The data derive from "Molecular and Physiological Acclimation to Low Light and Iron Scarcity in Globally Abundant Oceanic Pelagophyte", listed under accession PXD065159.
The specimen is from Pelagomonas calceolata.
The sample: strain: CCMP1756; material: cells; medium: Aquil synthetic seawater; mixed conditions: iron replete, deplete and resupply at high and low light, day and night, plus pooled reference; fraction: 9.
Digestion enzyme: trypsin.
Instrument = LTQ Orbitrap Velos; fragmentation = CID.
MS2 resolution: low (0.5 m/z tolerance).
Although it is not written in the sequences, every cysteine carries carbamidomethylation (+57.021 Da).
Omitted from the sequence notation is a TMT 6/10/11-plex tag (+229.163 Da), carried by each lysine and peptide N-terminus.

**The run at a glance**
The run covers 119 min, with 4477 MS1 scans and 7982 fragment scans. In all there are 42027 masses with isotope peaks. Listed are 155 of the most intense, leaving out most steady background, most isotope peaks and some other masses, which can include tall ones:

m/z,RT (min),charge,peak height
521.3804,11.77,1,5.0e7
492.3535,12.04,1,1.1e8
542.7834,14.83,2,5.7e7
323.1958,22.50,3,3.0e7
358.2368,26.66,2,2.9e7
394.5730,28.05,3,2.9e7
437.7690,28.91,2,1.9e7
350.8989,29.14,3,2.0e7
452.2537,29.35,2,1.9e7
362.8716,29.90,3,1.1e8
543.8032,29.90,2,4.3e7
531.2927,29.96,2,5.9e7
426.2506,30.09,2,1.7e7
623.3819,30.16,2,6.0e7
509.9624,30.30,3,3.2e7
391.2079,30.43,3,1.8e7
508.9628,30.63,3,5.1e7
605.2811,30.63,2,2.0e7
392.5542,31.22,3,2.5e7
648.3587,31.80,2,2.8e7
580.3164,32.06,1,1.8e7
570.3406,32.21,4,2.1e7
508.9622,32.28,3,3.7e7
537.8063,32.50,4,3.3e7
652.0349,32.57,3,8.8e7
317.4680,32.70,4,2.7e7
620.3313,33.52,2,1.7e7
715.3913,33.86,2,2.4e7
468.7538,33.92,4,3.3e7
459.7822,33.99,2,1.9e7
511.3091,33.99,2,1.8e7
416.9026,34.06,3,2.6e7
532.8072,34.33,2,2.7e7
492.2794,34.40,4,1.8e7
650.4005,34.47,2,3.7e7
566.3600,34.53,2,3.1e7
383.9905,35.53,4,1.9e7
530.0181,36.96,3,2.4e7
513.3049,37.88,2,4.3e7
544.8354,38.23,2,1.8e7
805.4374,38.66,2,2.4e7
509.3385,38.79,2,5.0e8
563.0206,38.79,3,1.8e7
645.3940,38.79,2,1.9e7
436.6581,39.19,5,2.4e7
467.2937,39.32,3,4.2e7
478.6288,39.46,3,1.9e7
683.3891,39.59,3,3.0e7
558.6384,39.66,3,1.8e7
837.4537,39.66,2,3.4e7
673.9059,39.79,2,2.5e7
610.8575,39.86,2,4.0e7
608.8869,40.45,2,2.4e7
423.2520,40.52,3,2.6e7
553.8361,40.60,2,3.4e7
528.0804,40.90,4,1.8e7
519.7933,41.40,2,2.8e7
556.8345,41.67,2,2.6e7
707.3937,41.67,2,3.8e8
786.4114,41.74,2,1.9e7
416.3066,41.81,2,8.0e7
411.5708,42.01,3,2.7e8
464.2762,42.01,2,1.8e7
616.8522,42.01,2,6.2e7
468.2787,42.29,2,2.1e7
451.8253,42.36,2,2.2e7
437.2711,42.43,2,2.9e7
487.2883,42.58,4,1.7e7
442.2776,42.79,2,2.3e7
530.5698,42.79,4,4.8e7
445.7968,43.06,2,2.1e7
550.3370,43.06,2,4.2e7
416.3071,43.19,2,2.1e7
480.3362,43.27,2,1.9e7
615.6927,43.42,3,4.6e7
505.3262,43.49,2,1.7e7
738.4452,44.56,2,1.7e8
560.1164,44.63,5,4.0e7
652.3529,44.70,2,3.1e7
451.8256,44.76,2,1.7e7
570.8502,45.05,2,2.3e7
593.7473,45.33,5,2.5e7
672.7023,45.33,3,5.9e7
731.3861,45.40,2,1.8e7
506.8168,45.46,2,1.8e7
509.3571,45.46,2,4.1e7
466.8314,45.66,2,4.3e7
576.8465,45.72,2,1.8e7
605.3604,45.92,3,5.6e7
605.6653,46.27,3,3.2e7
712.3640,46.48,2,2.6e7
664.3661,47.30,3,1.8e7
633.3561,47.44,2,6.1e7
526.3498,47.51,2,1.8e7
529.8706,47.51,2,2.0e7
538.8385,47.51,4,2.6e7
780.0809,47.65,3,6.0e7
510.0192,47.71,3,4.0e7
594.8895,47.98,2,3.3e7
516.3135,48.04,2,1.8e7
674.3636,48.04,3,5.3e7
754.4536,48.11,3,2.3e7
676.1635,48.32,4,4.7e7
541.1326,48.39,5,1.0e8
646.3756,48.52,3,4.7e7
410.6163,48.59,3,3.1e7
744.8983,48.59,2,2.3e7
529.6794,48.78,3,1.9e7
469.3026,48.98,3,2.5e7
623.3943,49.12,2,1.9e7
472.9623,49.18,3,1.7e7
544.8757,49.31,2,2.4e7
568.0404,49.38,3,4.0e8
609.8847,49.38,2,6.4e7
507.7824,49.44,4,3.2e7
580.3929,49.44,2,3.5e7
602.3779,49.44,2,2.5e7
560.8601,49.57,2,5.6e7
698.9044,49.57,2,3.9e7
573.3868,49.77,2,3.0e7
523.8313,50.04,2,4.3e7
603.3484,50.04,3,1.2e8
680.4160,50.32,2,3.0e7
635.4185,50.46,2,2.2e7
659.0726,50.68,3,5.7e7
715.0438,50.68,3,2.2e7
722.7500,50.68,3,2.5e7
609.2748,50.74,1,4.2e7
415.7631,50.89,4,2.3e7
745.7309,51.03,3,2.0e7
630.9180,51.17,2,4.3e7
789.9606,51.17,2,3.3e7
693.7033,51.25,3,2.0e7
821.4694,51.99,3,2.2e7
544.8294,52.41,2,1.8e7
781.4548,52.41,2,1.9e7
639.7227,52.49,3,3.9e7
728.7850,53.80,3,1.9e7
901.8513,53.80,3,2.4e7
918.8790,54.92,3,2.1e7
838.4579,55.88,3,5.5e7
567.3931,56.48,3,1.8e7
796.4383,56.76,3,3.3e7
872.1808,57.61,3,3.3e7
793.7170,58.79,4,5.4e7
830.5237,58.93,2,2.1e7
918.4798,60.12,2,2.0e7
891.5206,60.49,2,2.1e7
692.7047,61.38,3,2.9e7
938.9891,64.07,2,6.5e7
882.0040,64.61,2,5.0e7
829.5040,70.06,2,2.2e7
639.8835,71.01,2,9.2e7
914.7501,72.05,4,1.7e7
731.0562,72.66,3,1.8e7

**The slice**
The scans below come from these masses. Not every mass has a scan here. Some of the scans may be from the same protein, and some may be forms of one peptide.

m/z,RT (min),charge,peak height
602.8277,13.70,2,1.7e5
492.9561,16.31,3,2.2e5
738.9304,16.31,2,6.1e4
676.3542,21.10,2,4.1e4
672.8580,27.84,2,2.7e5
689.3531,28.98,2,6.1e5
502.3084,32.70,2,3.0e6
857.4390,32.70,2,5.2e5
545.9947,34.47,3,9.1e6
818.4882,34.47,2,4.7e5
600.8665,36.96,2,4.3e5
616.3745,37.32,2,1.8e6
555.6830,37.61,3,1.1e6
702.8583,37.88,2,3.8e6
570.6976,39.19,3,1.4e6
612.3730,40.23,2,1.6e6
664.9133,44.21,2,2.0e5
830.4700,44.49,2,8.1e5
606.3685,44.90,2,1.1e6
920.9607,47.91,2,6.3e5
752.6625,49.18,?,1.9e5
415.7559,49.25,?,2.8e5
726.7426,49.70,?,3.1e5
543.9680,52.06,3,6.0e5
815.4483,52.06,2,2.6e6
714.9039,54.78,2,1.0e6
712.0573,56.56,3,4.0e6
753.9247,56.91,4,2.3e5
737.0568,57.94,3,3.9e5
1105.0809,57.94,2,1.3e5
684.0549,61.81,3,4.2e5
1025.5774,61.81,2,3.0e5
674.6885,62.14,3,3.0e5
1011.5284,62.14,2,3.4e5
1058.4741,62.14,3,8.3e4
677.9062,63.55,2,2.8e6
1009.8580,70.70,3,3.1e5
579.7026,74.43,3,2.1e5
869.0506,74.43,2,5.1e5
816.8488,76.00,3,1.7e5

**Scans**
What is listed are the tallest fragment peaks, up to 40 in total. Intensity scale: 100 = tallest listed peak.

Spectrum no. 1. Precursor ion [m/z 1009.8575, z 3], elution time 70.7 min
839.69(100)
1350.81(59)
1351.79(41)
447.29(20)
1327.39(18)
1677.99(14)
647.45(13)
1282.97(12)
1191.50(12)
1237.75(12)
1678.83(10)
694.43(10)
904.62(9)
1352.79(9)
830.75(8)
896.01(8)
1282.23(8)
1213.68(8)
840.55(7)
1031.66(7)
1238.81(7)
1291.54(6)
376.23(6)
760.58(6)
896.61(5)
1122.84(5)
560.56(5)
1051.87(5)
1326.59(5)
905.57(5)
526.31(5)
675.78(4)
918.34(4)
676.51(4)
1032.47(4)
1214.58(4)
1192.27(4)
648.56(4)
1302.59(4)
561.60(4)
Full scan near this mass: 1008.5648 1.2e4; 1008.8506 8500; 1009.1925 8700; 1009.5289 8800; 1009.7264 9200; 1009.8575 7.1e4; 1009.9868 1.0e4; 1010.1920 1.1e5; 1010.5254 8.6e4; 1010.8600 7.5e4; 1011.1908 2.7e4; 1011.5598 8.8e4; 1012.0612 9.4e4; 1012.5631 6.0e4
Match: YLSTPLFADIPADM(ox)NDEELSIAK [0.99]
Protein: Tryptophan synthase beta chain-like PALP domain-containing protein (PECAL_2P12200, A0A8J2WTY2)
Labelled peaks: 376.23 y1+; 447.29 y2+; 526.31 b7++; 560.56 y3+; 647.45 y4+; 648.56 y4+ isotope; 676.51 b4-H2O+; 694.43 b4+; 760.58 y5+; 830.75 y13-H2O++; 839.69 y13++; 896.01 y14++; 904.62 b6+; 905.57 b6+ isotope; 1122.84 b8+; 1191.50 b19++; 1237.75 b9+; 1238.81 b9+ isotope; 1282.23 b21-H2O++; 1326.59 b22++; 1350.81 b10+; 1351.79 b10+ isotope; 1677.99 y13+; 1678.83 y13+ isotope

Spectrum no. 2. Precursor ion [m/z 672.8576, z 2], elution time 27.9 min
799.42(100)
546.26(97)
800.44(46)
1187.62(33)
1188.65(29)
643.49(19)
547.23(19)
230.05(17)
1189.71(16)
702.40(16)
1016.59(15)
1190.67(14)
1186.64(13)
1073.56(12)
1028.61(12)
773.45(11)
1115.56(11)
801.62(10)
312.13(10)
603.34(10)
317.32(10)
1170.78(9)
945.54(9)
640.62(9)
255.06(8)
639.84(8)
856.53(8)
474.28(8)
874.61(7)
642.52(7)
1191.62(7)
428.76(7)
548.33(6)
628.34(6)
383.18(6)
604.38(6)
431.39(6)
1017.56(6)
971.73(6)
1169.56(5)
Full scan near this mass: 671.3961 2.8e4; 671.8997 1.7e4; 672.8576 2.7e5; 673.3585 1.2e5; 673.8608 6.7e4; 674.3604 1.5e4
Match: SGGDGVATAAGPR [0.99]
Protein: Vacuolar protein sorting-associated protein 33A (PCAL00307_LOCUS15377, A0A7S4EAC2)
Labelled peaks: 312.13 y3-NH3+; 317.32 b1+; 383.18 y4-NH3+; 431.39 b3+; 546.26 b4+; 547.23 b4+ isotope; 603.34 b5+; 643.49 y7+; 702.40 b6+; 773.45 b7+; 799.42 y9+; 800.44 y9+ isotope; 856.53 b8-H2O+; 874.61 b8+; 945.54 b9+; 971.73 y11+; 1016.59 b10+; 1017.56 b10+ isotope; 1028.61 y12+; 1073.56 b11+; 1170.78 b12+

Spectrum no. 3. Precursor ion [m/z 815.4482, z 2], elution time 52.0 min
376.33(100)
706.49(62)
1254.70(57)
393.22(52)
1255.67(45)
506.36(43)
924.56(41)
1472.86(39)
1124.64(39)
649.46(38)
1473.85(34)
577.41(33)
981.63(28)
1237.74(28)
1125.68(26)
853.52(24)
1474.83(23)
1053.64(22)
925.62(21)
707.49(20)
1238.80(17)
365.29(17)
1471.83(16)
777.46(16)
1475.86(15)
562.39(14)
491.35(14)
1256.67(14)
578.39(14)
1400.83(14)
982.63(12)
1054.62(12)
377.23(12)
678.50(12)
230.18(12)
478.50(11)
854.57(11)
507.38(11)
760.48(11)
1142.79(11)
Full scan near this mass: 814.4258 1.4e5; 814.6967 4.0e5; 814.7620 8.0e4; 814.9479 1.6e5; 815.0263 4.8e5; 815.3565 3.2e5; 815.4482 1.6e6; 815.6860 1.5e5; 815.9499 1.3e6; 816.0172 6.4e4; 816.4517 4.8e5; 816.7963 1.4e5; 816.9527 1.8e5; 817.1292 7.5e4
Match: YLAEFQSADK [0.99]
Protein: 14-3-3 domain-containing protein (PECAL_4P08610, A0A8J2SJV0)
Labelled peaks: 365.29 a1+; 376.33 y1+; 377.23 y1+ isotope; 393.22 b1+; 478.50 a2+; 491.35 y2+; 506.36 b2+; 507.38 b2+ isotope; 562.39 y3+; 577.41 b3+; 578.39 b3+ isotope; 649.46 y4+; 678.50 a4+; 706.49 b4+; 707.49 b4+ isotope; 760.48 y5-NH3+; 777.46 y5+; 853.52 b5+; 854.57 b5+ isotope; 924.56 y6+; 925.62 y6+ isotope; 981.63 b6+; 982.63 b6+ isotope; 1053.64 y7+; 1054.62 y7+ isotope; 1124.64 y8+; 1125.68 y8+ isotope; 1237.74 y9+; 1238.80 y9+ isotope; 1254.70 b9+; 1255.67 b9+ isotope

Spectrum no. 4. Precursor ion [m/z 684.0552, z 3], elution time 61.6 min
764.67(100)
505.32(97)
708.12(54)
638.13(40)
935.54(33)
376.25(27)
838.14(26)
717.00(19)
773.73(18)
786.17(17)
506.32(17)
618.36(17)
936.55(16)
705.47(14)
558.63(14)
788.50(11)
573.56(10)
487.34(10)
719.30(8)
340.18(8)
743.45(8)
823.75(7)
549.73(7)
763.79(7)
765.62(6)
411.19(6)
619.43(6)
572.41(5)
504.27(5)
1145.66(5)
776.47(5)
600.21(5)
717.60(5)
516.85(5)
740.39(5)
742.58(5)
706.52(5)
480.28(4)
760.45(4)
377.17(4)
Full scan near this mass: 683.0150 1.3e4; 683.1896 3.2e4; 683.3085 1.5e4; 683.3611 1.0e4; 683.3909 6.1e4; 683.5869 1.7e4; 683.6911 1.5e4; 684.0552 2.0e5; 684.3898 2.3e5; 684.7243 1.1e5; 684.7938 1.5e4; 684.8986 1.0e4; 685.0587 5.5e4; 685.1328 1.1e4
Match: LTGASEFPIEASLEK [0.99]
Protein: Monogalactosyldiacylglycerol synthase (PCAL00307_LOCUS4178, A0A7S3ZNR8)
Labelled peaks: 376.25 y1+; 377.17 y1+ isotope; 487.34 y2-H2O+; 505.32 y2+; 506.32 y2+ isotope; 516.85 b8++; 558.63 y8++; 572.41 b4+; 573.56 b9++; 618.36 y3+; 619.43 y3+ isotope; 638.13 b10++; 705.47 y4+; 706.52 y4+ isotope; 708.12 b12-H2O++; 717.00 b12++; 740.39 y11++; 760.45 a6+; 764.67 b13-H2O++; 773.73 b13++; 776.47 y5+; 788.50 b6+; 838.14 b14++; 935.54 b7+; 936.55 b7+ isotope; 1145.66 b9+

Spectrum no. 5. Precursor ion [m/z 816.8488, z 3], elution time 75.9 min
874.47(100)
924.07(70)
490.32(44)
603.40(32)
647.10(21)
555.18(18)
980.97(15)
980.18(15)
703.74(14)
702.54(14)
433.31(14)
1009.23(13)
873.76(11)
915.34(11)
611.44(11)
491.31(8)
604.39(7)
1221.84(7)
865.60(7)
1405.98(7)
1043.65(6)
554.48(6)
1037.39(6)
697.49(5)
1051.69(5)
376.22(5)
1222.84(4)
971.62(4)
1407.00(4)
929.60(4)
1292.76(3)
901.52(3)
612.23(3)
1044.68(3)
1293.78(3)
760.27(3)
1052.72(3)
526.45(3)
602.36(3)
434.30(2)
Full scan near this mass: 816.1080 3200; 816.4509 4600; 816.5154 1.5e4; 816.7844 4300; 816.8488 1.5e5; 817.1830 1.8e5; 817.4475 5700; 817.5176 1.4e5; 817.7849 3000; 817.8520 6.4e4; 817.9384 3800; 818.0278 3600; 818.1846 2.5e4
Match: VGPTILLQGLAINNLVLGGK [0.99]
Protein: Uncharacterized protein (PECAL_1P12070, A0A8J2S487)
Labelled peaks: 376.22 y1+; 433.31 y2+; 434.30 y2+ isotope; 490.32 y3+; 491.31 y3+ isotope; 555.18 b9++; 602.36 b10-H2O++; 603.40 y4+; 604.39 y4+ isotope; 611.44 b10++; 647.10 b11++; 697.49 b5+; 702.54 y5+; 703.74 b12++; 874.47 b15++; 924.07 b16++; 929.60 y7+; 980.18 b17++; 1037.39 b19++; 1043.65 y8+; 1044.68 y8+ isotope; 1051.69 b8+; 1052.72 b8+ isotope; 1221.84 b10+; 1222.84 b10+ isotope; 1292.76 b11+; 1293.78 b11+ isotope; 1405.98 b12+; 1407.00 b12+ isotope

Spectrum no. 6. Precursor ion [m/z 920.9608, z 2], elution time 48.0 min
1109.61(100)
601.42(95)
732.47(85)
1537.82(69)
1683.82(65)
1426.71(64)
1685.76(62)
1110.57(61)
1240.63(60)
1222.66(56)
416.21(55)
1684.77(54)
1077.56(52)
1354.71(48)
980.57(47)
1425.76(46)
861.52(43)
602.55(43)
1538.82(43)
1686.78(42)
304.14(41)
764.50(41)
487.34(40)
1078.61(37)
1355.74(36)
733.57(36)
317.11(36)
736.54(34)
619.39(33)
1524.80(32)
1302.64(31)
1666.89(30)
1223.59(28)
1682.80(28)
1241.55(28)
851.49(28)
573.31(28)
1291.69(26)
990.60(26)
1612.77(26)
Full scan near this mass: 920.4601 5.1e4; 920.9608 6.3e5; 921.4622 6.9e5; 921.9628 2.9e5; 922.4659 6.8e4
Match: SVANYSEELSVEER [0.99]
Protein: 14-3-3 domain-containing protein (PECAL_4P08610, A0A8J2SJV0)
Labelled peaks: 304.14 y2+; 416.21 b2+ or y3-NH3+; 487.34 b3+; 573.31 a4+; 601.42 b4+; 602.55 b4+ isotope; 619.39 y5+; 732.47 y6+; 733.57 y6+ isotope; 764.50 b5+; 851.49 b6+; 861.52 y7+; 980.57 b7+; 990.60 y8+; 1077.56 y9+; 1078.61 y9+ isotope; 1109.61 b8+; 1110.57 b8+ isotope; 1222.66 b9+; 1240.63 y10+; 1241.55 y10+ isotope; 1291.69 b10-H2O+; 1354.71 y11+; 1355.74 y11+ isotope; 1425.76 y12+; 1524.80 y13+; 1537.82 b12+; 1538.82 b12+ isotope; 1666.89 b13+

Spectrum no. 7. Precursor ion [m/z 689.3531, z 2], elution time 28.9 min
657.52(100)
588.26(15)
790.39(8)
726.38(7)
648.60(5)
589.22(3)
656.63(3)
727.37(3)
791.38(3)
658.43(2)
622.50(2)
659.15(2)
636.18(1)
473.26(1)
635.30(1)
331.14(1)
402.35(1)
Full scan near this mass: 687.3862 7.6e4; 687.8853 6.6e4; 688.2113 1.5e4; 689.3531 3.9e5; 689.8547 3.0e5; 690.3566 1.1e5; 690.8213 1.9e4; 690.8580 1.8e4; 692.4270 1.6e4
Match: TAADSPNGM(ox)LR [0.90]
Protein: Clathrin heavy chain (PECAL_2P25400, A0A8J2SD23)
Labelled peaks: 473.26 b3+; 588.26 b4+; 790.39 y7+; 791.38 y7+ isotope

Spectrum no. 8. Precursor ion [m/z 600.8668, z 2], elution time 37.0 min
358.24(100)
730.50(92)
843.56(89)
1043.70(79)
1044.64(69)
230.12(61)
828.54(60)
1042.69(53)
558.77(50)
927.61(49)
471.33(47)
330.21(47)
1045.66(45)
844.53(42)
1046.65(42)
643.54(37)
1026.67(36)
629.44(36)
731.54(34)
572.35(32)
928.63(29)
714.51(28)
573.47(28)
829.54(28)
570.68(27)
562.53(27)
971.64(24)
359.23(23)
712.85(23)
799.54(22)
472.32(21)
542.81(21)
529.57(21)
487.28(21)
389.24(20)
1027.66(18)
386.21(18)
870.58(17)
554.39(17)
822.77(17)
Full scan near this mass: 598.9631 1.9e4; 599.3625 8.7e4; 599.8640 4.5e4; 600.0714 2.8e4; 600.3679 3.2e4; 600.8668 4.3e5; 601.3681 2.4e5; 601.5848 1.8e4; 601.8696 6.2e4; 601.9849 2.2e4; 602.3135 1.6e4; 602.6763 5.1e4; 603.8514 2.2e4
Match: QITAAGGVVR [0.99]
Protein: Ribosomal protein S6 (PCAL00307_LOCUS6027, A0A6S8SLD2)
Labelled peaks: 330.21 a1+; 358.24 b1+; 359.23 b1+ isotope; 471.33 b2+; 487.28 y5+; 554.39 b3-H2O+; 572.35 b3+; 629.44 y7+; 643.54 b4+; 714.51 b5+; 730.50 y8+; 731.54 y8+ isotope; 828.54 b7+; 829.54 b7+ isotope; 843.56 y9+; 844.53 y9+ isotope; 927.61 b8+; 928.63 b8+ isotope; 1026.67 b9+; 1027.66 b9+ isotope

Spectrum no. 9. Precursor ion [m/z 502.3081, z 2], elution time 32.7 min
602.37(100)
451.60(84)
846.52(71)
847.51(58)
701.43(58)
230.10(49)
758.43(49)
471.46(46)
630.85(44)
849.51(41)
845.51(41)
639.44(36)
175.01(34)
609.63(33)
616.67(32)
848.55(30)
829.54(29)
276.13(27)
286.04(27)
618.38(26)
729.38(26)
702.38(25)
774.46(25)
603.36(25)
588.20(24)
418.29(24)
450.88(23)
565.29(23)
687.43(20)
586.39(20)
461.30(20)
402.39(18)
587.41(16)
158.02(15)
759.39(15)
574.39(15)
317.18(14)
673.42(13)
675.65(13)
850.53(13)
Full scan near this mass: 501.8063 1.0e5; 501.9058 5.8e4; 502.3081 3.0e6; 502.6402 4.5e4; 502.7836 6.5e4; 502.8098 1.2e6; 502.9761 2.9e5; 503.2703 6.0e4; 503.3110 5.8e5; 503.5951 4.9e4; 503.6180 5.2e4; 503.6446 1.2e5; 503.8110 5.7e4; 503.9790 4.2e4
Match: STALVGAR [0.90]
Protein: Monogalactosyldiacylglycerol synthase (PCAL00307_LOCUS4178, A0A7S3ZNR8)
Labelled peaks: 158.02 y1-NH3+; 175.01 y1+; 317.18 b1+; 402.39 y4+; 418.29 b2+; 461.30 a3+; 574.39 a4+; 586.39 y6+; 602.37 b4+; 603.36 b4+ isotope; 673.42 a5+; 687.43 y7+; 701.43 b5+; 702.38 b5+ isotope; 758.43 b6+; 759.39 b6+ isotope; 829.54 b7+

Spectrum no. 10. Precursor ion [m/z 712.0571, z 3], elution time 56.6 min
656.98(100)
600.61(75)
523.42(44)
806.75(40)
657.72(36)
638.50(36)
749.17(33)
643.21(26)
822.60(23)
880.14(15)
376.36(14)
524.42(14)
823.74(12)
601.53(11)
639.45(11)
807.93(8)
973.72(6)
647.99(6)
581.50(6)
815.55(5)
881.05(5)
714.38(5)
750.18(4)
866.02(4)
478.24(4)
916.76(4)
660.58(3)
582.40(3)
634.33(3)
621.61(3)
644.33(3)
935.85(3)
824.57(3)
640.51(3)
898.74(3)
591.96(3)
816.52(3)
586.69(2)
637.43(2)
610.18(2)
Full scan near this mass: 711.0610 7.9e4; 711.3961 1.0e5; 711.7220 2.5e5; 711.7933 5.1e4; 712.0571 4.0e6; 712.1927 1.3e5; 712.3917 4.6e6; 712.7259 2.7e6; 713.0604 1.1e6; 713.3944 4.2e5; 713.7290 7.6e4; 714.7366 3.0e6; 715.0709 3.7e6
Match: FHEATTGPEIIADFK [0.99]
Protein: Tryptophan synthase beta chain-like PALP domain-containing protein (PECAL_2P12200, A0A8J2WTY2)
Labelled peaks: 376.36 y1+; 523.42 y2+; 524.42 y2+ isotope; 581.50 y8++; 600.61 b9++; 610.18 y9++; 638.50 y3+; 639.45 y3+ isotope; 656.98 b10++; 660.58 y10++; 714.38 b4+; 749.17 b12++; 806.75 b13++; 815.55 b5+; 816.52 b5+ isotope; 822.60 y5+; 823.74 y5+ isotope; 973.72 b7+

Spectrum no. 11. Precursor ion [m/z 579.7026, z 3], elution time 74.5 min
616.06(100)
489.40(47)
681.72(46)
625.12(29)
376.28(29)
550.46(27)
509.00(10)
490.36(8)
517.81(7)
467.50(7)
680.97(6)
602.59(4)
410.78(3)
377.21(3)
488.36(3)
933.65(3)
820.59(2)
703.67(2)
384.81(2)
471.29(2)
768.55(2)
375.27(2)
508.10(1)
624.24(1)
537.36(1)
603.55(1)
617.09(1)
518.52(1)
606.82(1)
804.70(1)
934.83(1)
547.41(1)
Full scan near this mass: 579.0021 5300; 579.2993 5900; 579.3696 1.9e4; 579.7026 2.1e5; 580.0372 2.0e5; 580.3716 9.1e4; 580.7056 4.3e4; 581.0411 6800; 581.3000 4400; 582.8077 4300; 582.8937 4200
Match: SIATFAITTLLK [0.99]
Protein: Coatomer subunit gamma (PECAL_3P18760, A0A8J2SPQ4)
Labelled peaks: 376.28 y1+; 377.21 y1+ isotope; 410.78 b6++; 467.50 b7++; 489.40 y2+; 490.36 y2+ isotope; 509.00 b8-H2O++; 517.81 b8++; 616.06 b10-H2O++; 625.12 b10++; 681.72 b11++; 703.67 y4+; 820.59 b6+; 933.65 b7+; 934.83 b7+ isotope

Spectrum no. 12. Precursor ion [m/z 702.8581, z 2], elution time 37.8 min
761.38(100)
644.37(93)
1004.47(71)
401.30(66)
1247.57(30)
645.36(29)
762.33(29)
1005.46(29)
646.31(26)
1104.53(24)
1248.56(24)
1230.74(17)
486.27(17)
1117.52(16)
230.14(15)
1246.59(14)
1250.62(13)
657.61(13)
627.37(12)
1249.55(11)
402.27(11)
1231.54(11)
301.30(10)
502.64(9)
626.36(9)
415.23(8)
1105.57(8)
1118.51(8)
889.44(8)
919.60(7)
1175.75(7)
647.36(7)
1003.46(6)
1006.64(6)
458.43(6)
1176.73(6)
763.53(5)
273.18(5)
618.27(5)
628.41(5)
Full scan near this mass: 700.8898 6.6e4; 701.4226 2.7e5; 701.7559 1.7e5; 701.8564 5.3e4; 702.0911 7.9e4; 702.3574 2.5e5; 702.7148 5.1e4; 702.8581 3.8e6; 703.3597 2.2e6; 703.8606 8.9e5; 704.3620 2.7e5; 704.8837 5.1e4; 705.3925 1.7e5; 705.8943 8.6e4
Match: AGGACDQDLIR [0.99]
Protein: Clathrin heavy chain (PECAL_2P25400, A0A8J2SD23)
Labelled peaks: 273.18 a1+; 301.30 b1+; 401.30 y3+; 402.27 y3+ isotope; 415.23 b3+; 458.43 a4+; 486.27 b4+; 618.27 a5+; 626.36 y5-H2O+; 627.37 y5-NH3+; 644.37 y5+; 645.36 y5+ isotope; 761.38 b6+; 762.33 b6+ isotope; 889.44 b7+; 919.60 y7+; 1004.47 b8+; 1005.46 b8+ isotope; 1104.53 y10+; 1105.57 y10+ isotope; 1117.52 b9+; 1118.51 b9+ isotope; 1230.74 b10+; 1231.54 b10+ isotope

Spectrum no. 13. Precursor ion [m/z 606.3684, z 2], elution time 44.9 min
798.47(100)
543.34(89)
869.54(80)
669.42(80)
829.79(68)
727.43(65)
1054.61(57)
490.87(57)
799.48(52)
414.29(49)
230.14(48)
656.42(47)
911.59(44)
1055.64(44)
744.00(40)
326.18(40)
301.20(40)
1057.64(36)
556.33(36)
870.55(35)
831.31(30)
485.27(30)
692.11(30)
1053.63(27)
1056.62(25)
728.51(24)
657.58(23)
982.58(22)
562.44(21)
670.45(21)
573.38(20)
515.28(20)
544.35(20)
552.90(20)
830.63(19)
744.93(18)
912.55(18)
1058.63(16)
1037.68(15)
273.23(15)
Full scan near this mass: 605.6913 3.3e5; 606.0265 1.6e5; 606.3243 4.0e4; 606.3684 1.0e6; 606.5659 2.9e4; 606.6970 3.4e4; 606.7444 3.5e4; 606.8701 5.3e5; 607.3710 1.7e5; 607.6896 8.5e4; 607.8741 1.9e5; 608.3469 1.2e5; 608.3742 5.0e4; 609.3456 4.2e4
Match: ALELAAAPAR [0.99]
Protein: Monogalactosyldiacylglycerol synthase (PCAL00307_LOCUS4178, A0A7S3ZNR8)
Labelled peaks: 273.23 a1+; 301.20 b1+; 414.29 y4+ or b2+; 485.27 y5+; 515.28 a3+; 543.34 b3+; 544.35 b3+ isotope; 556.33 y6+; 656.42 b4+; 657.58 b4+ isotope; 669.42 y7+; 670.45 y7+ isotope; 727.43 b5+; 728.51 b5+ isotope; 798.47 y8+; 799.48 y8+ isotope; 869.54 b7+; 870.55 b7+ isotope; 911.59 y9+; 912.55 y9+ isotope; 1037.68 b9+

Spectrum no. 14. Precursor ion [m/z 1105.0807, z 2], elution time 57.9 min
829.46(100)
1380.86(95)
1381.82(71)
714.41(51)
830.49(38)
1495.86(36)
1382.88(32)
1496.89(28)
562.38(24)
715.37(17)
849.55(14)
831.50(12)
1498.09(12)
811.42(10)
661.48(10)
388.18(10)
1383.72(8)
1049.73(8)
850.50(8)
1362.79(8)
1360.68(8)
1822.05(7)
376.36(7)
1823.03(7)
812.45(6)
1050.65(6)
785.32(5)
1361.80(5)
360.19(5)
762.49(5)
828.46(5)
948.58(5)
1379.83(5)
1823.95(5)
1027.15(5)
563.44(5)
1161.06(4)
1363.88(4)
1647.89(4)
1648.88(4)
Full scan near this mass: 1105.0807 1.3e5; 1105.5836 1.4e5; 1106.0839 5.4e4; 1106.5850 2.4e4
Match: GTPNDDPSFTVSTVWK [0.99]
Protein: Uncharacterized protein (PECAL_3P04760, A0A8J2SEK0)
Labelled peaks: 360.19 a2+; 376.36 y1+; 388.18 b2+; 562.38 y2+; 563.44 y2+ isotope; 661.48 y3+; 714.41 b5+; 715.37 b5+ isotope; 762.49 y4+; 811.42 b6-H2O+; 829.46 b6+; 830.49 b6+ isotope; 849.55 y5+; 850.50 y5+ isotope; 948.58 y6+; 1049.73 y7+; 1050.65 y7+ isotope; 1360.68 b11+; 1361.80 b11+ isotope; 1362.79 y10-H2O+; 1380.86 y10+; 1381.82 y10+ isotope; 1495.86 y11+; 1496.89 y11+ isotope; 1647.89 b14+; 1648.88 b14+ isotope; 1822.05 y14+; 1823.03 y14+ isotope

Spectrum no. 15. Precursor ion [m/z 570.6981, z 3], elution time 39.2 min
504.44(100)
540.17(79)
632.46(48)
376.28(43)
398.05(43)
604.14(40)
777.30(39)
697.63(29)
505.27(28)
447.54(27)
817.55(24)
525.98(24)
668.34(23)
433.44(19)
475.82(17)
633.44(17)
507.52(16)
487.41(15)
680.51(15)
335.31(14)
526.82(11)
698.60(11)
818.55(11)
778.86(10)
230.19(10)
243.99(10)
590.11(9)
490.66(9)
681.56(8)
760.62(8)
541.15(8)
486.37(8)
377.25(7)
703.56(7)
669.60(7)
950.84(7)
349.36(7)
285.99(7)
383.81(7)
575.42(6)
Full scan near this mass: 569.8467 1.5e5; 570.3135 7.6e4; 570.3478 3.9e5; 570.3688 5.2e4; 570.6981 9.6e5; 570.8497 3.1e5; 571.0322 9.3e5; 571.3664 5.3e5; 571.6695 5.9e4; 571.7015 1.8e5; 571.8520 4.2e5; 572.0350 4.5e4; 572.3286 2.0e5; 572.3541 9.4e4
Match: RVLVPVGGAGAQK [0.99]
Protein: Monogalactosyldiacylglycerol synthase (PCAL00307_LOCUS4178, A0A7S3ZNR8)
Labelled peaks: 349.36 b4++; 376.28 y1+; 377.25 y1+ isotope; 398.05 b5++; 447.54 b6++; 475.82 b7++; 486.37 y2-H2O+; 487.41 y2-NH3+; 504.44 y2+; 505.27 y2+ isotope; 507.52 y9++; 540.17 b9++; 575.42 y3+; 604.14 b11++; 632.46 y4+; 633.44 y4+ isotope; 668.34 b12++; 669.60 a4+; 680.51 b4-NH3+; 681.56 b4-NH3+ isotope; 697.63 b4+; 698.60 b4+ isotope; 703.56 y5+; 760.62 y6+; 817.55 y7+; 818.55 y7+ isotope; 950.84 b7+

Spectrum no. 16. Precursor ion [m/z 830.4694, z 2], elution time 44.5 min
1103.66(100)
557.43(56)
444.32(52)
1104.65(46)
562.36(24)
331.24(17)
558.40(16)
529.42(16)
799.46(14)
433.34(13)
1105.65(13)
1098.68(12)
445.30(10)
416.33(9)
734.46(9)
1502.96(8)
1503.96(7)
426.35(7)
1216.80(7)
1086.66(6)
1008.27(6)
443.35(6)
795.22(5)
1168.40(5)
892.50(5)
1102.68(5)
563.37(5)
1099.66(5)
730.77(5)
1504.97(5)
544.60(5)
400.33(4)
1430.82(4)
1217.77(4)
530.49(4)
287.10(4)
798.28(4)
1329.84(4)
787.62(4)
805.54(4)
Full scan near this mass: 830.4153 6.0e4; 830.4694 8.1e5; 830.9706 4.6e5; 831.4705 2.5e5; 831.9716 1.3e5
Match: TLIPNSAGDEGK [0.99]
Protein: 14-3-3 domain-containing protein (PECAL_4P08610, A0A8J2SJV0)
Labelled peaks: 331.24 b1+; 416.33 a2+ or y2-NH3+; 426.35 b2-H2O+; 433.34 y2+; 444.32 b2+; 445.30 b2+ isotope; 529.42 a3+; 557.43 b3+; 558.40 b3+ isotope; 562.36 y3+; 563.37 y3+ isotope; 734.46 y5+; 805.54 y6+; 892.50 y7+; 1086.66 y9-NH3+; 1098.68 b9+; 1099.66 b9+ isotope; 1103.66 y9+; 1104.65 y9+ isotope; 1216.80 y10+; 1217.77 y10+ isotope; 1329.84 y11+

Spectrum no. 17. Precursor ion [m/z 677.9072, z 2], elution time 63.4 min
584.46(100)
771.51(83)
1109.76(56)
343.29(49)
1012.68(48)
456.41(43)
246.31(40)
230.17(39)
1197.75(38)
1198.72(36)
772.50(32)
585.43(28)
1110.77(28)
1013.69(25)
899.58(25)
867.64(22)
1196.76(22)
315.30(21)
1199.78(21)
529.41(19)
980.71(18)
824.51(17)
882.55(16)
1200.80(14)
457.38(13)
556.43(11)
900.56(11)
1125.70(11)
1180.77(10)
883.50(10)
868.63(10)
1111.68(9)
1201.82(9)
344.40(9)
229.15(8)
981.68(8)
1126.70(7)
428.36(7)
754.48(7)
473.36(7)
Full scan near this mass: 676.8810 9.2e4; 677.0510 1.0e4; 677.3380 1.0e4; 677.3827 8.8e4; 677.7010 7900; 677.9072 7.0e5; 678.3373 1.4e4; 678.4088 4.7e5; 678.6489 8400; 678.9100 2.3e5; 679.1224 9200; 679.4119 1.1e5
Match: LLQPWLEAR [0.99]
Protein: Clathrin heavy chain (PECAL_2P25400, A0A8J2SD23)
Labelled peaks: 229.15 y2-NH3+; 246.31 y2+; 315.30 a1+; 343.29 b1+; 428.36 a2+; 456.41 b2+; 457.38 b2+ isotope; 556.43 a3+; 584.46 b3+; 585.43 b3+ isotope; 754.48 y6-NH3+; 771.51 y6+; 772.50 y6+ isotope; 867.64 b5+; 868.63 b5+ isotope; 882.55 y7-NH3+; 883.50 y7-NH3+ isotope; 899.58 y7+; 900.56 y7+ isotope; 980.71 b6+; 981.68 b6+ isotope; 1012.68 y8+; 1013.69 y8+ isotope; 1109.76 b7+; 1110.77 b7+ isotope; 1180.77 b8+

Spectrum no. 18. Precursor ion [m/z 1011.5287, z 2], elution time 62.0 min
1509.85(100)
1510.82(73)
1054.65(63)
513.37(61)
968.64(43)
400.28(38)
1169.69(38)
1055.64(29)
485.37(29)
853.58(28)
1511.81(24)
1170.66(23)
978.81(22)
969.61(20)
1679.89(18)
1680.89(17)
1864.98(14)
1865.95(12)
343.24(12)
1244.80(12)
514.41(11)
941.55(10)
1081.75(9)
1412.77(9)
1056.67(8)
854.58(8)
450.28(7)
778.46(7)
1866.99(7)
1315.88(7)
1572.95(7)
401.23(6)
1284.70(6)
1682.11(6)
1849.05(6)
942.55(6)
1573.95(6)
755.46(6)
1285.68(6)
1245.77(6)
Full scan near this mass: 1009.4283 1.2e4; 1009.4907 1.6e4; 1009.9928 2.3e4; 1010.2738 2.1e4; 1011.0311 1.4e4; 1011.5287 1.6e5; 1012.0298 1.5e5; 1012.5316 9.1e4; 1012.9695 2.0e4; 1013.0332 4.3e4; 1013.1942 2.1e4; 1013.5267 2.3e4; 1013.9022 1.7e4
Match: LGLPGADDLYAQEFQR [0.99]
Protein: Clathrin heavy chain (PECAL_2P25400, A0A8J2SD23)
Labelled peaks: 343.24 b1+; 400.28 b2+; 401.23 b2+ isotope; 450.28 y3+; 485.37 a3+; 513.37 b3+; 514.41 b3+ isotope; 755.46 y13++; 778.46 y6+; 853.58 b7+; 854.58 b7+ isotope; 941.55 y7+; 942.55 y7+ isotope; 968.64 b8+; 969.61 b8+ isotope; 1054.65 y8+; 1055.64 y8+ isotope; 1081.75 b9+; 1169.69 y9+; 1170.66 y9+ isotope; 1244.80 b10+; 1245.77 b10+ isotope; 1284.70 y10+; 1285.68 y10+ isotope; 1315.88 b11+; 1412.77 y12+; 1509.85 y13+; 1510.82 y13+ isotope; 1572.95 b13+; 1573.95 b13+ isotope; 1679.89 y15+; 1680.89 y15+ isotope

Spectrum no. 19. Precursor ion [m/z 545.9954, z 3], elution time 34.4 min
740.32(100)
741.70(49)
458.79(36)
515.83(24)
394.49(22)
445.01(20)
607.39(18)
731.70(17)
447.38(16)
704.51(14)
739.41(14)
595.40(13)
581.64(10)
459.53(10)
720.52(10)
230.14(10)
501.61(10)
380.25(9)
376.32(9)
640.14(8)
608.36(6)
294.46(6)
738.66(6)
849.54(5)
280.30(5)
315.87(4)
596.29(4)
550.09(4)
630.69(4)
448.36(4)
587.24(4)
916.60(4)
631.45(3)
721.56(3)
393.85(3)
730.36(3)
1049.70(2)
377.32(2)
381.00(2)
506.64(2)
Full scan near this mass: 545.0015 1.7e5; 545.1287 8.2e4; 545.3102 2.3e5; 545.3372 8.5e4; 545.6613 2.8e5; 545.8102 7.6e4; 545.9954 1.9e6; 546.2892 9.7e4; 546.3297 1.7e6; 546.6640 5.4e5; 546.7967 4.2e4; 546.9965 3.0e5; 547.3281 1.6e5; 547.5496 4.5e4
Match: KAEELCAK [0.99]
Protein: Tryptophan synthase beta chain-like PALP domain-containing protein (PECAL_2P12200, A0A8J2WTY2)
Labelled peaks: 294.46 b1++; 376.32 y1+; 377.32 y1+ isotope; 394.49 b3++; 447.38 y2+; 448.36 y2+ isotope; 458.79 b4++; 595.40 b6++; 607.39 y3+; 608.36 y3+ isotope; 720.52 y4+; 721.56 y4+ isotope; 849.54 y5+; 916.60 b4+; 1049.70 y7+

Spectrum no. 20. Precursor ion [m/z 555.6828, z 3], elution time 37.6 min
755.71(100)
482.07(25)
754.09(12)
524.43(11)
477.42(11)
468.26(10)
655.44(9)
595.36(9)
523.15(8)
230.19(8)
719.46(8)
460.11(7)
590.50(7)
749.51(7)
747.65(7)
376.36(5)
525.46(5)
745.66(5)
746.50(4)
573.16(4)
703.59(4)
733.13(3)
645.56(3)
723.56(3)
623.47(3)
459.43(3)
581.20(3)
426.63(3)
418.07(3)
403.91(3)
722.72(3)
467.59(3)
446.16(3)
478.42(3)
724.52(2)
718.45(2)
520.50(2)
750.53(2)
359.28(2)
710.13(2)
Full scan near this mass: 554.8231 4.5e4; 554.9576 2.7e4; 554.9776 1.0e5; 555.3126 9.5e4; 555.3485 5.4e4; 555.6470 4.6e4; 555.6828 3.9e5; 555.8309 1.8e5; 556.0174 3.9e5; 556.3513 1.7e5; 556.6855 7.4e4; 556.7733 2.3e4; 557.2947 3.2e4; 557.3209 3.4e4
Match: KCSQLITK [0.99]
Protein: Coatomer subunit gamma (PECAL_3P18760, A0A8J2SPQ4)
Labelled peaks: 359.28 y1-NH3+; 376.36 y1+; 459.43 y2-H2O+; 477.42 y2+; 478.42 y2+ isotope; 482.07 b4++; 590.50 y3+; 595.36 b6++; 645.56 b7++; 703.59 y4+; 747.65 b2+

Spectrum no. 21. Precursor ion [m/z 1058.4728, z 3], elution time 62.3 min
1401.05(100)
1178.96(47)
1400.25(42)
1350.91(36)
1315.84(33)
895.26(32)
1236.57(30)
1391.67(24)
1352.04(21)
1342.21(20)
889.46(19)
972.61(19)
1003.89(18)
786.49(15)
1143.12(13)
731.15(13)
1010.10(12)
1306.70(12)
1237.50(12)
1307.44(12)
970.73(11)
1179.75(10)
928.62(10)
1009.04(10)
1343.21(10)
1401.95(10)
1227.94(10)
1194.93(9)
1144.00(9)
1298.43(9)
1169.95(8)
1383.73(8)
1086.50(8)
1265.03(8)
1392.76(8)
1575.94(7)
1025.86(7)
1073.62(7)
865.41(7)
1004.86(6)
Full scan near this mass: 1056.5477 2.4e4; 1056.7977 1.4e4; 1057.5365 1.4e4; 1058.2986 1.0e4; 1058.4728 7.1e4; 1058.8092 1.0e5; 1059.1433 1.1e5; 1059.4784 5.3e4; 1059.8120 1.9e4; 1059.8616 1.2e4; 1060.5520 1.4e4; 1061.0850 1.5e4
Match: DNLTLWTSDNADNNHDNN(deam)ADGTAVQDL [0.25]; or DNLTLWTSDNADNNHDN(deam)NADGTAVQDL [0.20]; or DNLTLWTSDNADNN(deam)HDNNADGTAVQDL [0.15]; or DNLTLWTSDNADN(deam)NHDNNADGTAVQDL [0.15]; or none of these [0.25]
Too few site-determining ions to place the modification firmly.
Protein: 14-3-3 domain-containing protein (PECAL_4P08610, A0A8J2SJV0), if the peptide is right
Labelled peaks for the first candidate: 786.49 b5+; 889.46 y9+; 972.61 b6+; 1073.62 b7+; 1143.12 b18++; 1178.96 b19++; 1194.93 y22++; 1265.03 b21++; 1350.91 b23++; 1400.25 b24++; 1575.94 b12+

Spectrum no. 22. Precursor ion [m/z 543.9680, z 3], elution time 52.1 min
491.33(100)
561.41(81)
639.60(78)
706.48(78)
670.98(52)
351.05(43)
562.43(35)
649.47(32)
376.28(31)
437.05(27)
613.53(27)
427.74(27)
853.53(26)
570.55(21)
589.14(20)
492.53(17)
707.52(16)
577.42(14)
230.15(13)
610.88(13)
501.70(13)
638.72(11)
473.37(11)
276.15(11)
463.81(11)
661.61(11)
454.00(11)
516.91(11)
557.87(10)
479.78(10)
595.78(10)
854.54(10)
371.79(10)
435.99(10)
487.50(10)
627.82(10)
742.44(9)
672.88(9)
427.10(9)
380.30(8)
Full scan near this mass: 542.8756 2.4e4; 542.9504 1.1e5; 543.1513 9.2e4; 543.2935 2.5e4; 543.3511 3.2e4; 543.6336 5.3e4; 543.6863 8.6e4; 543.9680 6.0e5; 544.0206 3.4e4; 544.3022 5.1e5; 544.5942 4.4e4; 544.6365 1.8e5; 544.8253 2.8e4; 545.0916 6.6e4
Same neutral mass as scan 3, at another charge and at about the same time. The peaks in common include scan 3's b3+, b4+, b5+, y1+, y2+, y3+ and y4+.
Match: YLAEFQSADK [0.99]
Protein: 14-3-3 domain-containing protein (PECAL_4P08610, A0A8J2SJV0)
Labelled peaks: 376.28 y1+; 454.00 y6-H2O++; 473.37 y2-H2O+; 491.33 y2+; 561.41 b8-H2O++; 562.43 y3+; 570.55 b8++; 577.42 b3+; 627.82 b9++; 649.47 y4+; 706.48 b4+; 707.52 b4+ isotope; 853.53 b5+; 854.54 b5+ isotope

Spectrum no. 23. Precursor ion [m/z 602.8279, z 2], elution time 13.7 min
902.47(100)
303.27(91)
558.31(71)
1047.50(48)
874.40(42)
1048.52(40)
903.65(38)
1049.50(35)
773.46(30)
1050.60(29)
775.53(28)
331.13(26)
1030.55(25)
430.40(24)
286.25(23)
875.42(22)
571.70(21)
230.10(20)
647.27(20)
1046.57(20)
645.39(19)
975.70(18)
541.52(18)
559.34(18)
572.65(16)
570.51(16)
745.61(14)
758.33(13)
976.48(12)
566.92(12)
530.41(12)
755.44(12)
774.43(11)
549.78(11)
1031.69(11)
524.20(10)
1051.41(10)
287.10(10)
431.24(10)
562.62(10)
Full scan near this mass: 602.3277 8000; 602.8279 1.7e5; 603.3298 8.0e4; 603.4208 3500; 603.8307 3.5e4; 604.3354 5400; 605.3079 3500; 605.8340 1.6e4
Match: TVQSQEQR [0.99]
Protein: AAA+ ATPase domain-containing protein (PECAL_1P16470, A0A8J2SCM0)
Labelled peaks: 286.25 y2-NH3+; 303.27 y2+ or a1+; 331.13 b1+; 430.40 b2+; 431.24 b2+ isotope; 530.41 a3+; 541.52 b3-NH3+; 558.31 b3+; 559.34 b3+ isotope; 645.39 b4+; 647.27 y5+; 755.44 b5-H2O+; 758.33 y6-NH3+; 773.46 b5+; 774.43 b5+ isotope; 775.53 y6+; 874.40 y7+; 875.42 y7+ isotope; 902.47 b6+; 903.65 b6+ isotope; 1030.55 b7+; 1031.69 b7+ isotope

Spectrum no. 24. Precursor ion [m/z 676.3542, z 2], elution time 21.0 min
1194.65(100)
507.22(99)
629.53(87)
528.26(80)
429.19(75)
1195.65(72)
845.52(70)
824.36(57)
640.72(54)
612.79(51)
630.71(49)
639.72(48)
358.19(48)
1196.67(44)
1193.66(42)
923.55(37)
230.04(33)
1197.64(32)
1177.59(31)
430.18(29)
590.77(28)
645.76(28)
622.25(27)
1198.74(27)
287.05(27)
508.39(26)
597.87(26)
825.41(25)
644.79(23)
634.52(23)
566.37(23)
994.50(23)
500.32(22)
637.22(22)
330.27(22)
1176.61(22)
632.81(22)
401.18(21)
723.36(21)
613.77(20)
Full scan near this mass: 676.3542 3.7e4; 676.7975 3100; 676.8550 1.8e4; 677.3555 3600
Match: GAAVTSESSASR [0.99]
Protein: Uncharacterized protein (PECAL_2P16950, A0A8J2SBJ7)
Labelled peaks: 287.05 b1+; 330.27 a2+; 358.19 b2+; 401.18 a3+; 429.19 b3+; 430.18 b3+ isotope; 500.32 a4+; 507.22 y5+; 508.39 y5+ isotope; 528.26 b4+; 629.53 b5+; 723.36 y7+; 824.36 y8+; 825.41 y8+ isotope; 845.52 b7+; 923.55 y9+; 994.50 y10+; 1177.59 b11+

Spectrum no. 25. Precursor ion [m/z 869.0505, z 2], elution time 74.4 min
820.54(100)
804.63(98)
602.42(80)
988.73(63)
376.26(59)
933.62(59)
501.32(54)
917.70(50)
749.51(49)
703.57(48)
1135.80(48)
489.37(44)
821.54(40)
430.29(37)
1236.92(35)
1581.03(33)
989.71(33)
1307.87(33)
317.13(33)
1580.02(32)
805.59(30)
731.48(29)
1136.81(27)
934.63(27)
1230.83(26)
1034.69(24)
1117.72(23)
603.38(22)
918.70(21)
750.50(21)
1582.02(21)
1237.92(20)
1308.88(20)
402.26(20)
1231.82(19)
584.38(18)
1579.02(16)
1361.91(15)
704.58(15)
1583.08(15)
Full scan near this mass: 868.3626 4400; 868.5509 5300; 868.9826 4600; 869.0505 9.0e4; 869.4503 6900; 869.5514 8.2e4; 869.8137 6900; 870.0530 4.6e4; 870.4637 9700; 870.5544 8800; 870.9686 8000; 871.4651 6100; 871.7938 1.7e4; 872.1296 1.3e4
The same neutral mass as scan 11, in a different charge state and at about the same time. The peaks in common include that scan's b6+, b7+, y1+, y2+ and y4+.
Match: SIATFAITTLLK [0.99]
Protein: Coatomer subunit gamma (PECAL_3P18760, A0A8J2SPQ4)
Labelled peaks: 317.13 b1+; 376.26 y1+; 402.26 a2+; 430.29 b2+; 489.37 y2+; 501.32 b3+; 584.38 b4-H2O+; 602.42 b4+ or y3+; 703.57 y4+; 704.58 y4+ isotope; 731.48 b5-H2O+; 749.51 b5+; 750.50 b5+ isotope; 804.63 y5+; 805.59 y5+ isotope; 820.54 b6+; 821.54 b6+ isotope; 917.70 y6+; 918.70 y6+ isotope; 933.62 b7+; 934.63 b7+ isotope; 988.73 y7+; 989.71 y7+ isotope; 1034.69 b8+; 1117.72 b9-H2O+; 1135.80 y8+; 1136.81 y8+ isotope; 1230.83 b10-H2O+; 1231.82 b10-H2O+ isotope; 1236.92 y9+; 1237.92 y9+ isotope; 1307.87 y10+; 1308.88 y10+ isotope; 1361.91 b11+

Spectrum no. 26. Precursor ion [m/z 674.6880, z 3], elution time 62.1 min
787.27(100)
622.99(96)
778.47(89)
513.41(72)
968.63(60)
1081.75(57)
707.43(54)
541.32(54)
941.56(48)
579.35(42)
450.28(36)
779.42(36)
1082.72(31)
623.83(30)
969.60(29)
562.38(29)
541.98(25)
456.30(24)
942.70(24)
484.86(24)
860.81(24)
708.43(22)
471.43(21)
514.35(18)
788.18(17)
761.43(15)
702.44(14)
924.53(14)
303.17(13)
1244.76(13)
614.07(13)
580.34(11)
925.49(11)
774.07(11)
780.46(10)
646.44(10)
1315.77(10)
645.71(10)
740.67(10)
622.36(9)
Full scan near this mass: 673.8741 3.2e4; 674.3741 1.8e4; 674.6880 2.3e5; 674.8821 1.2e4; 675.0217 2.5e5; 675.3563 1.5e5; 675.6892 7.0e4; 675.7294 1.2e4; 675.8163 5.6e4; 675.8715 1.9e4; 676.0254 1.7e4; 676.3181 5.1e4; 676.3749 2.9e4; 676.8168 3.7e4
The same neutral mass as scan 18, in a different charge state and at about the same time. Shared peaks include scan 18's b3+, b8+, b9+, b10+, b11+, y3+, y6+ and y7+.
Match: LGLPGADDLYAQEFQR [0.99]
Protein: Clathrin heavy chain (PECAL_2P25400, A0A8J2SD23)
Labelled peaks: 303.17 y2+; 450.28 y3+; 471.43 y7++; 484.86 b8++; 513.41 b3+; 514.35 b3+ isotope; 541.32 b9++; 562.38 y4-NH3+; 579.35 y4+; 580.34 y4+ isotope; 614.07 b10-H2O++; 622.99 b10++; 707.43 y5+; 708.43 y5+ isotope; 761.43 y6-NH3+; 778.47 y6+; 779.42 y6+ isotope; 787.27 b13++; 860.81 b14++; 924.53 b15++ or y7-NH3+; 941.56 y7+; 942.70 y7+ isotope; 968.63 b8+; 969.60 b8+ isotope; 1081.75 b9+; 1082.72 b9+ isotope; 1244.76 b10+; 1315.77 b11+

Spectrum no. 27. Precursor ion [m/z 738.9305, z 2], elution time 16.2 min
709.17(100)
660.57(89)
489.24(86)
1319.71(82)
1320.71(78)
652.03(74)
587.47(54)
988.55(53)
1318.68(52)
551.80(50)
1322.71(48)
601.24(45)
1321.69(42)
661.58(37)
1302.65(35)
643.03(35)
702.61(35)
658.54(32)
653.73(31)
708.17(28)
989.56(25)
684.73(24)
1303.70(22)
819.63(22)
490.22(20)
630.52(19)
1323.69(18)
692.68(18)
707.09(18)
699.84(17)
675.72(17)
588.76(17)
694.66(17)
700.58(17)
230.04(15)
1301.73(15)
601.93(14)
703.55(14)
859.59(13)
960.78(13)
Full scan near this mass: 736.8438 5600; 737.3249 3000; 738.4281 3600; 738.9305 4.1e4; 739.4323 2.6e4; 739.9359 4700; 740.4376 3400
Match: AKSNEGGVTR [0.90]
Protein: RRM domain-containing protein (PECAL_5P11580, A0A8J2WQL4)
Labelled peaks: 489.24 y5+; 490.22 y5+ isotope; 551.80 b7++; 588.76 y9++; 601.24 b8++ or y6-NH3+; 630.52 a2+; 652.03 b9++; 658.54 b2+; 819.63 y8+; 859.59 b4+; 988.55 b5+; 989.56 b5+ isotope; 1302.65 b9+; 1303.70 b9+ isotope

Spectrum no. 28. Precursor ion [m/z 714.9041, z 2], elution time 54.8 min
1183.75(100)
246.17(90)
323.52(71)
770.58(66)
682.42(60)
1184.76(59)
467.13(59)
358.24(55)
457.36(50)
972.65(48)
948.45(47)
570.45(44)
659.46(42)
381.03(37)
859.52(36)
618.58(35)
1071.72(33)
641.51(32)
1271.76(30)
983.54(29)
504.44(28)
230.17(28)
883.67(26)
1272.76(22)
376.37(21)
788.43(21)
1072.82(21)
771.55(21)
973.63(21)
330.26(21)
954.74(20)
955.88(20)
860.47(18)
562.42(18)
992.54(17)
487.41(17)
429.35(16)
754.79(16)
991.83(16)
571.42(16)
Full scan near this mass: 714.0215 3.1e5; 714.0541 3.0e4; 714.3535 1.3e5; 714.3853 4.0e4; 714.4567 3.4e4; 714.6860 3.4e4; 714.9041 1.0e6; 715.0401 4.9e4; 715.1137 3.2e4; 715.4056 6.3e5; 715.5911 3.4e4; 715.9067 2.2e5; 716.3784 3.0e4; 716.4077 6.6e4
Match: QVLAELANDAR [0.99]
Protein: Shikimate dehydrogenase substrate binding N-terminal domain-containing protein (PCAL00307_LOCUS18055, A0A7S4A3U8)
Labelled peaks: 246.17 y2+; 330.26 a1+ or y6++; 358.24 b1+; 429.35 a2+; 457.36 b2+; 570.45 b3+; 571.42 b3+ isotope; 641.51 b4+; 659.46 y6+; 770.58 b5+; 771.55 b5+ isotope; 788.43 y7+; 859.52 y8+; 860.47 y8+ isotope; 883.67 b6+; 954.74 b7+; 972.65 y9+; 973.63 y9+ isotope; 1071.72 y10+; 1072.82 y10+ isotope; 1183.75 b9+; 1184.76 b9+ isotope

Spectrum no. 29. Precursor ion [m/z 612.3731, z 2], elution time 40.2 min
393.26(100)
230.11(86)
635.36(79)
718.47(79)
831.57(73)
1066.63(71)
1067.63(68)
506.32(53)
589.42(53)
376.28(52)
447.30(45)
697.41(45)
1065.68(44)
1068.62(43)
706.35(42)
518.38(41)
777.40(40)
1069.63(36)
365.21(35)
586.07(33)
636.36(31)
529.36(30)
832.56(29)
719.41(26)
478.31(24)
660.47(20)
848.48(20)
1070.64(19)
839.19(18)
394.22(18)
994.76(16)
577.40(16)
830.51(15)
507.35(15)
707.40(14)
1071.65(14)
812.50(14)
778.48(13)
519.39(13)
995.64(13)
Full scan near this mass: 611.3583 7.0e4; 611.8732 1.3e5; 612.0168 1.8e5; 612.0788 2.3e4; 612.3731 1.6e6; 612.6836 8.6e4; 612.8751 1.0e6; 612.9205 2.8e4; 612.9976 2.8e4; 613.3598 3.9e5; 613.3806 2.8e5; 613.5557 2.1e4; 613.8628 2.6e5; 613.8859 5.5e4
Match: YIEAAAK [0.99]
Protein: Clathrin heavy chain (PECAL_2P25400, A0A8J2SD23)
Labelled peaks: 365.21 a1+; 376.28 y1+; 393.26 b1+; 394.22 b1+ isotope; 447.30 y2+; 478.31 a2+; 506.32 b2+; 507.35 b2+ isotope; 518.38 y3+; 519.39 y3+ isotope; 589.42 y4+; 635.36 b3+; 636.36 b3+ isotope; 706.35 b4+; 707.40 b4+ isotope; 718.47 y5+; 719.41 y5+ isotope; 777.40 b5+; 778.48 b5+ isotope; 830.51 b6-H2O+; 831.57 y6+; 832.56 y6+ isotope; 848.48 b6+

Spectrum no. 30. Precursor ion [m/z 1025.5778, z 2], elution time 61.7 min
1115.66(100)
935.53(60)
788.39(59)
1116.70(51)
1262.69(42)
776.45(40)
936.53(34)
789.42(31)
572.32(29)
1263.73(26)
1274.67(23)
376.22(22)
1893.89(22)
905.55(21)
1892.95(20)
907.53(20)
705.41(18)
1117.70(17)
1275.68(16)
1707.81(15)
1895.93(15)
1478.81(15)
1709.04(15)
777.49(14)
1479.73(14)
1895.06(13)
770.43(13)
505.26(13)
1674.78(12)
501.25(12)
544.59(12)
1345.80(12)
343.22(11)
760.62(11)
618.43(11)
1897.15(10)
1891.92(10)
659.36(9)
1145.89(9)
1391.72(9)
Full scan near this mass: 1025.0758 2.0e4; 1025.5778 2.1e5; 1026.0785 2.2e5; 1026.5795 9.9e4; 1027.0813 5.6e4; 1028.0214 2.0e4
Same neutral mass as scan 4, at another charge and at about the same time. Shared peaks include scan 4's b4+, b6+, b7+, y1+, y2+, y3+, y4+ and y5+.
Match: LTGASEFPIEASLEK [0.99]
Protein: Monogalactosyldiacylglycerol synthase (PCAL00307_LOCUS4178, A0A7S3ZNR8)
Labelled peaks: 343.22 b1+; 376.22 y1+; 501.25 b3+; 505.26 y2+; 572.32 b4+; 618.43 y3+; 659.36 b5+; 705.41 y4+; 770.43 b6-H2O+; 776.45 y5+; 777.49 y5+ isotope; 788.39 b6+; 789.42 b6+ isotope; 905.55 y6+; 907.53 a7+; 935.53 b7+; 936.53 b7+ isotope; 1115.66 y8+; 1116.70 y8+ isotope; 1262.69 y9+; 1263.73 y9+ isotope; 1274.67 b10+; 1275.68 b10+ isotope; 1345.80 b11+; 1391.72 y10+; 1478.81 y11+; 1479.73 y11+ isotope; 1674.78 b14+; 1707.81 y14+

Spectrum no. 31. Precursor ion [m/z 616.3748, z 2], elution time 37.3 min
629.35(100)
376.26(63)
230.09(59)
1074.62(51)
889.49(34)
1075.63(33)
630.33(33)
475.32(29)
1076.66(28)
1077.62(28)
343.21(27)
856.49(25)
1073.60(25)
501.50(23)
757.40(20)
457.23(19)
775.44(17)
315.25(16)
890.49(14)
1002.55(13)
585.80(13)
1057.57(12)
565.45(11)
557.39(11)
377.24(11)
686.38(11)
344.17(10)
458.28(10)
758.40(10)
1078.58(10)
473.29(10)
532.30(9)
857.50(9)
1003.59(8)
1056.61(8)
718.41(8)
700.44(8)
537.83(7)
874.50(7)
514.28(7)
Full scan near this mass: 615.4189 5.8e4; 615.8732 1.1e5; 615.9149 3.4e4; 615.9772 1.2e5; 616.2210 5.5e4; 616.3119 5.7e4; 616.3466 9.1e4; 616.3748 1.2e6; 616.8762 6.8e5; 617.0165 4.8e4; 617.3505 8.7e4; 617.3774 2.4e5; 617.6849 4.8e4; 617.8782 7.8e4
Match: LNGDGAVK [0.99]
Protein: Uncharacterized protein (PECAL_2P12070, A0A8J2SJ09)
Labelled peaks: 315.25 a1+; 343.21 b1+; 376.26 y1+; 377.24 y1+ isotope; 457.23 b2+; 475.32 y2+; 514.28 b3+; 629.35 b4+; 630.33 b4+ isotope; 686.38 b5+; 700.44 y5-H2O+; 718.41 y5+; 757.40 b6+; 775.44 y6+; 856.49 b7+; 857.50 b7+ isotope; 889.49 y7+; 890.49 y7+ isotope

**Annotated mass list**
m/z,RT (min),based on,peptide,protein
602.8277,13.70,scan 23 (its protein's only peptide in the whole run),TVQSQEQR,AAA+ ATPase domain-containing protein (A0A8J2SCM0) (rests on one peptide)
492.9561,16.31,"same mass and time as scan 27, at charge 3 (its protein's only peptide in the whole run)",AKSNEGGVTR,RRM domain-containing protein (A0A8J2WQL4) (rests on one peptide)
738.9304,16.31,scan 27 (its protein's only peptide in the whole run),AKSNEGGVTR,RRM domain-containing protein (A0A8J2WQL4) (rests on one peptide)
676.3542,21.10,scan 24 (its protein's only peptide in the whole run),GAAVTSESSASR,Uncharacterized protein (A0A8J2SBJ7) (rests on one peptide)
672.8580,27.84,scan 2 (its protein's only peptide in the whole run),SGGDGVATAAGPR,Vacuolar protein sorting-associated protein 33A (A0A7S4EAC2) (rests on one peptide)
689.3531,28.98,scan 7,TAADSPNGM(ox)LR,Clathrin heavy chain (A0A8J2SD23)
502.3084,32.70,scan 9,STALVGAR,Monogalactosyldiacylglycerol synthase (A0A7S3ZNR8)
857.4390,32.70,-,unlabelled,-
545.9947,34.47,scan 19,KAEELCAK,Tryptophan synthase beta chain-like PALP domain-containing protein (A0A8J2WTY2)
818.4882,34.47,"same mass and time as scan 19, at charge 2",KAEELCAK,Tryptophan synthase beta chain-like PALP domain-containing protein (A0A8J2WTY2)
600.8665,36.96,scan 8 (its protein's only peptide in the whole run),QITAAGGVVR,Ribosomal protein S6 (A0A6S8SLD2) (rests on one peptide)
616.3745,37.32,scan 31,LNGDGAVK,Uncharacterized protein (A0A8J2SJ09)
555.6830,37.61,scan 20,KCSQLITK,Coatomer subunit gamma (A0A8J2SPQ4)
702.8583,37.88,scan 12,AGGACDQDLIR,Clathrin heavy chain (A0A8J2SD23)
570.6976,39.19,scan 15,RVLVPVGGAGAQK,Monogalactosyldiacylglycerol synthase (A0A7S3ZNR8)
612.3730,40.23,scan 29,YIEAAAK,Clathrin heavy chain (A0A8J2SD23)
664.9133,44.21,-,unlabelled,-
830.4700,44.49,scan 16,TLIPNSAGDEGK,14-3-3 domain-containing protein (A0A8J2SJV0)
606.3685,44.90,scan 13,ALELAAAPAR,Monogalactosyldiacylglycerol synthase (A0A7S3ZNR8)
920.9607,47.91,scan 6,SVANYSEELSVEER,14-3-3 domain-containing protein (A0A8J2SJV0)
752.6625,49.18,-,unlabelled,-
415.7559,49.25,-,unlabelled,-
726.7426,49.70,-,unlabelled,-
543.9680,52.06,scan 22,YLAEFQSADK,14-3-3 domain-containing protein (A0A8J2SJV0)
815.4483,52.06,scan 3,YLAEFQSADK,14-3-3 domain-containing protein (A0A8J2SJV0)
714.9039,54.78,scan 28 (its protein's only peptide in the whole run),QVLAELANDAR,Shikimate dehydrogenase substrate binding N-terminal domain-containing protein (A0A7S4A3U8) (rests on one peptide)
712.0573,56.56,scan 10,FHEATTGPEIIADFK,Tryptophan synthase beta chain-like PALP domain-containing protein (A0A8J2WTY2)
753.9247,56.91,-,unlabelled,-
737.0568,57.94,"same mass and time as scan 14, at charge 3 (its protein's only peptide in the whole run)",GTPNDDPSFTVSTVWK,Uncharacterized protein (A0A8J2SEK0) (rests on one peptide)
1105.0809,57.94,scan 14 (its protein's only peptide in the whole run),GTPNDDPSFTVSTVWK,Uncharacterized protein (A0A8J2SEK0) (rests on one peptide)
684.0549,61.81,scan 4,LTGASEFPIEASLEK,Monogalactosyldiacylglycerol synthase (A0A7S3ZNR8)
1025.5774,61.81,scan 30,LTGASEFPIEASLEK,Monogalactosyldiacylglycerol synthase (A0A7S3ZNR8)
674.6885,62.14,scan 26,LGLPGADDLYAQEFQR,Clathrin heavy chain (A0A8J2SD23)
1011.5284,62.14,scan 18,LGLPGADDLYAQEFQR,Clathrin heavy chain (A0A8J2SD23)
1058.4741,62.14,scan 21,DNLTLWTSDNADNNHDNN(deam)ADGTAVQDL (only a guess),"14-3-3 domain-containing protein (A0A8J2SJV0), if the peptide is right"
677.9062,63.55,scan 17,LLQPWLEAR,Clathrin heavy chain (A0A8J2SD23)
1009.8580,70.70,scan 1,YLSTPLFADIPADM(ox)NDEELSIAK,Tryptophan synthase beta chain-like PALP domain-containing protein (A0A8J2WTY2)
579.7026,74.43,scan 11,SIATFAITTLLK,Coatomer subunit gamma (A0A8J2SPQ4)
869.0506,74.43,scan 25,SIATFAITTLLK,Coatomer subunit gamma (A0A8J2SPQ4)
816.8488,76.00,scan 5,VGPTILLQGLAINNLVLGGK,Uncharacterized protein (A0A8J2S487)

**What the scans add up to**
- Scans 1, 10 and 19: 3 peptides of Tryptophan synthase beta chain-like PALP domain-containing protein (PECAL_2P12200, A0A8J2WTY2). These scans cover residues 200-207, 224-238 and 392-414 of its 431 residues.
- Scans 3, 6, 16 and 22: 3 peptides of 14-3-3 domain-containing protein (PECAL_4P08610, A0A8J2SJV0). These scans cover residues 32-45, 106-117 and 130-139 of its 251 residues. Scan 21 may belong here too.
- Scans 4, 9, 13, 15 and 30: 4 peptides of Monogalactosyldiacylglycerol synthase (PCAL00307_LOCUS4178, A0A7S3ZNR8). These scans cover residues 71-85, 201-208, 322-334 and 513-522 of its 524 residues.
- Scans 7, 12, 17, 18, 26 and 29: 5 peptides of Clathrin heavy chain (PECAL_2P25400, A0A8J2SD23). These scans cover residues 359-374, 387-397, 738-744, 864-872 and 931-941 of its 1733 residues.
- Scans 11, 20 and 25: 2 peptides of Coatomer subunit gamma (PECAL_3P18760, A0A8J2SPQ4). These scans cover residues 68-75 and 371-382 of its 940 residues.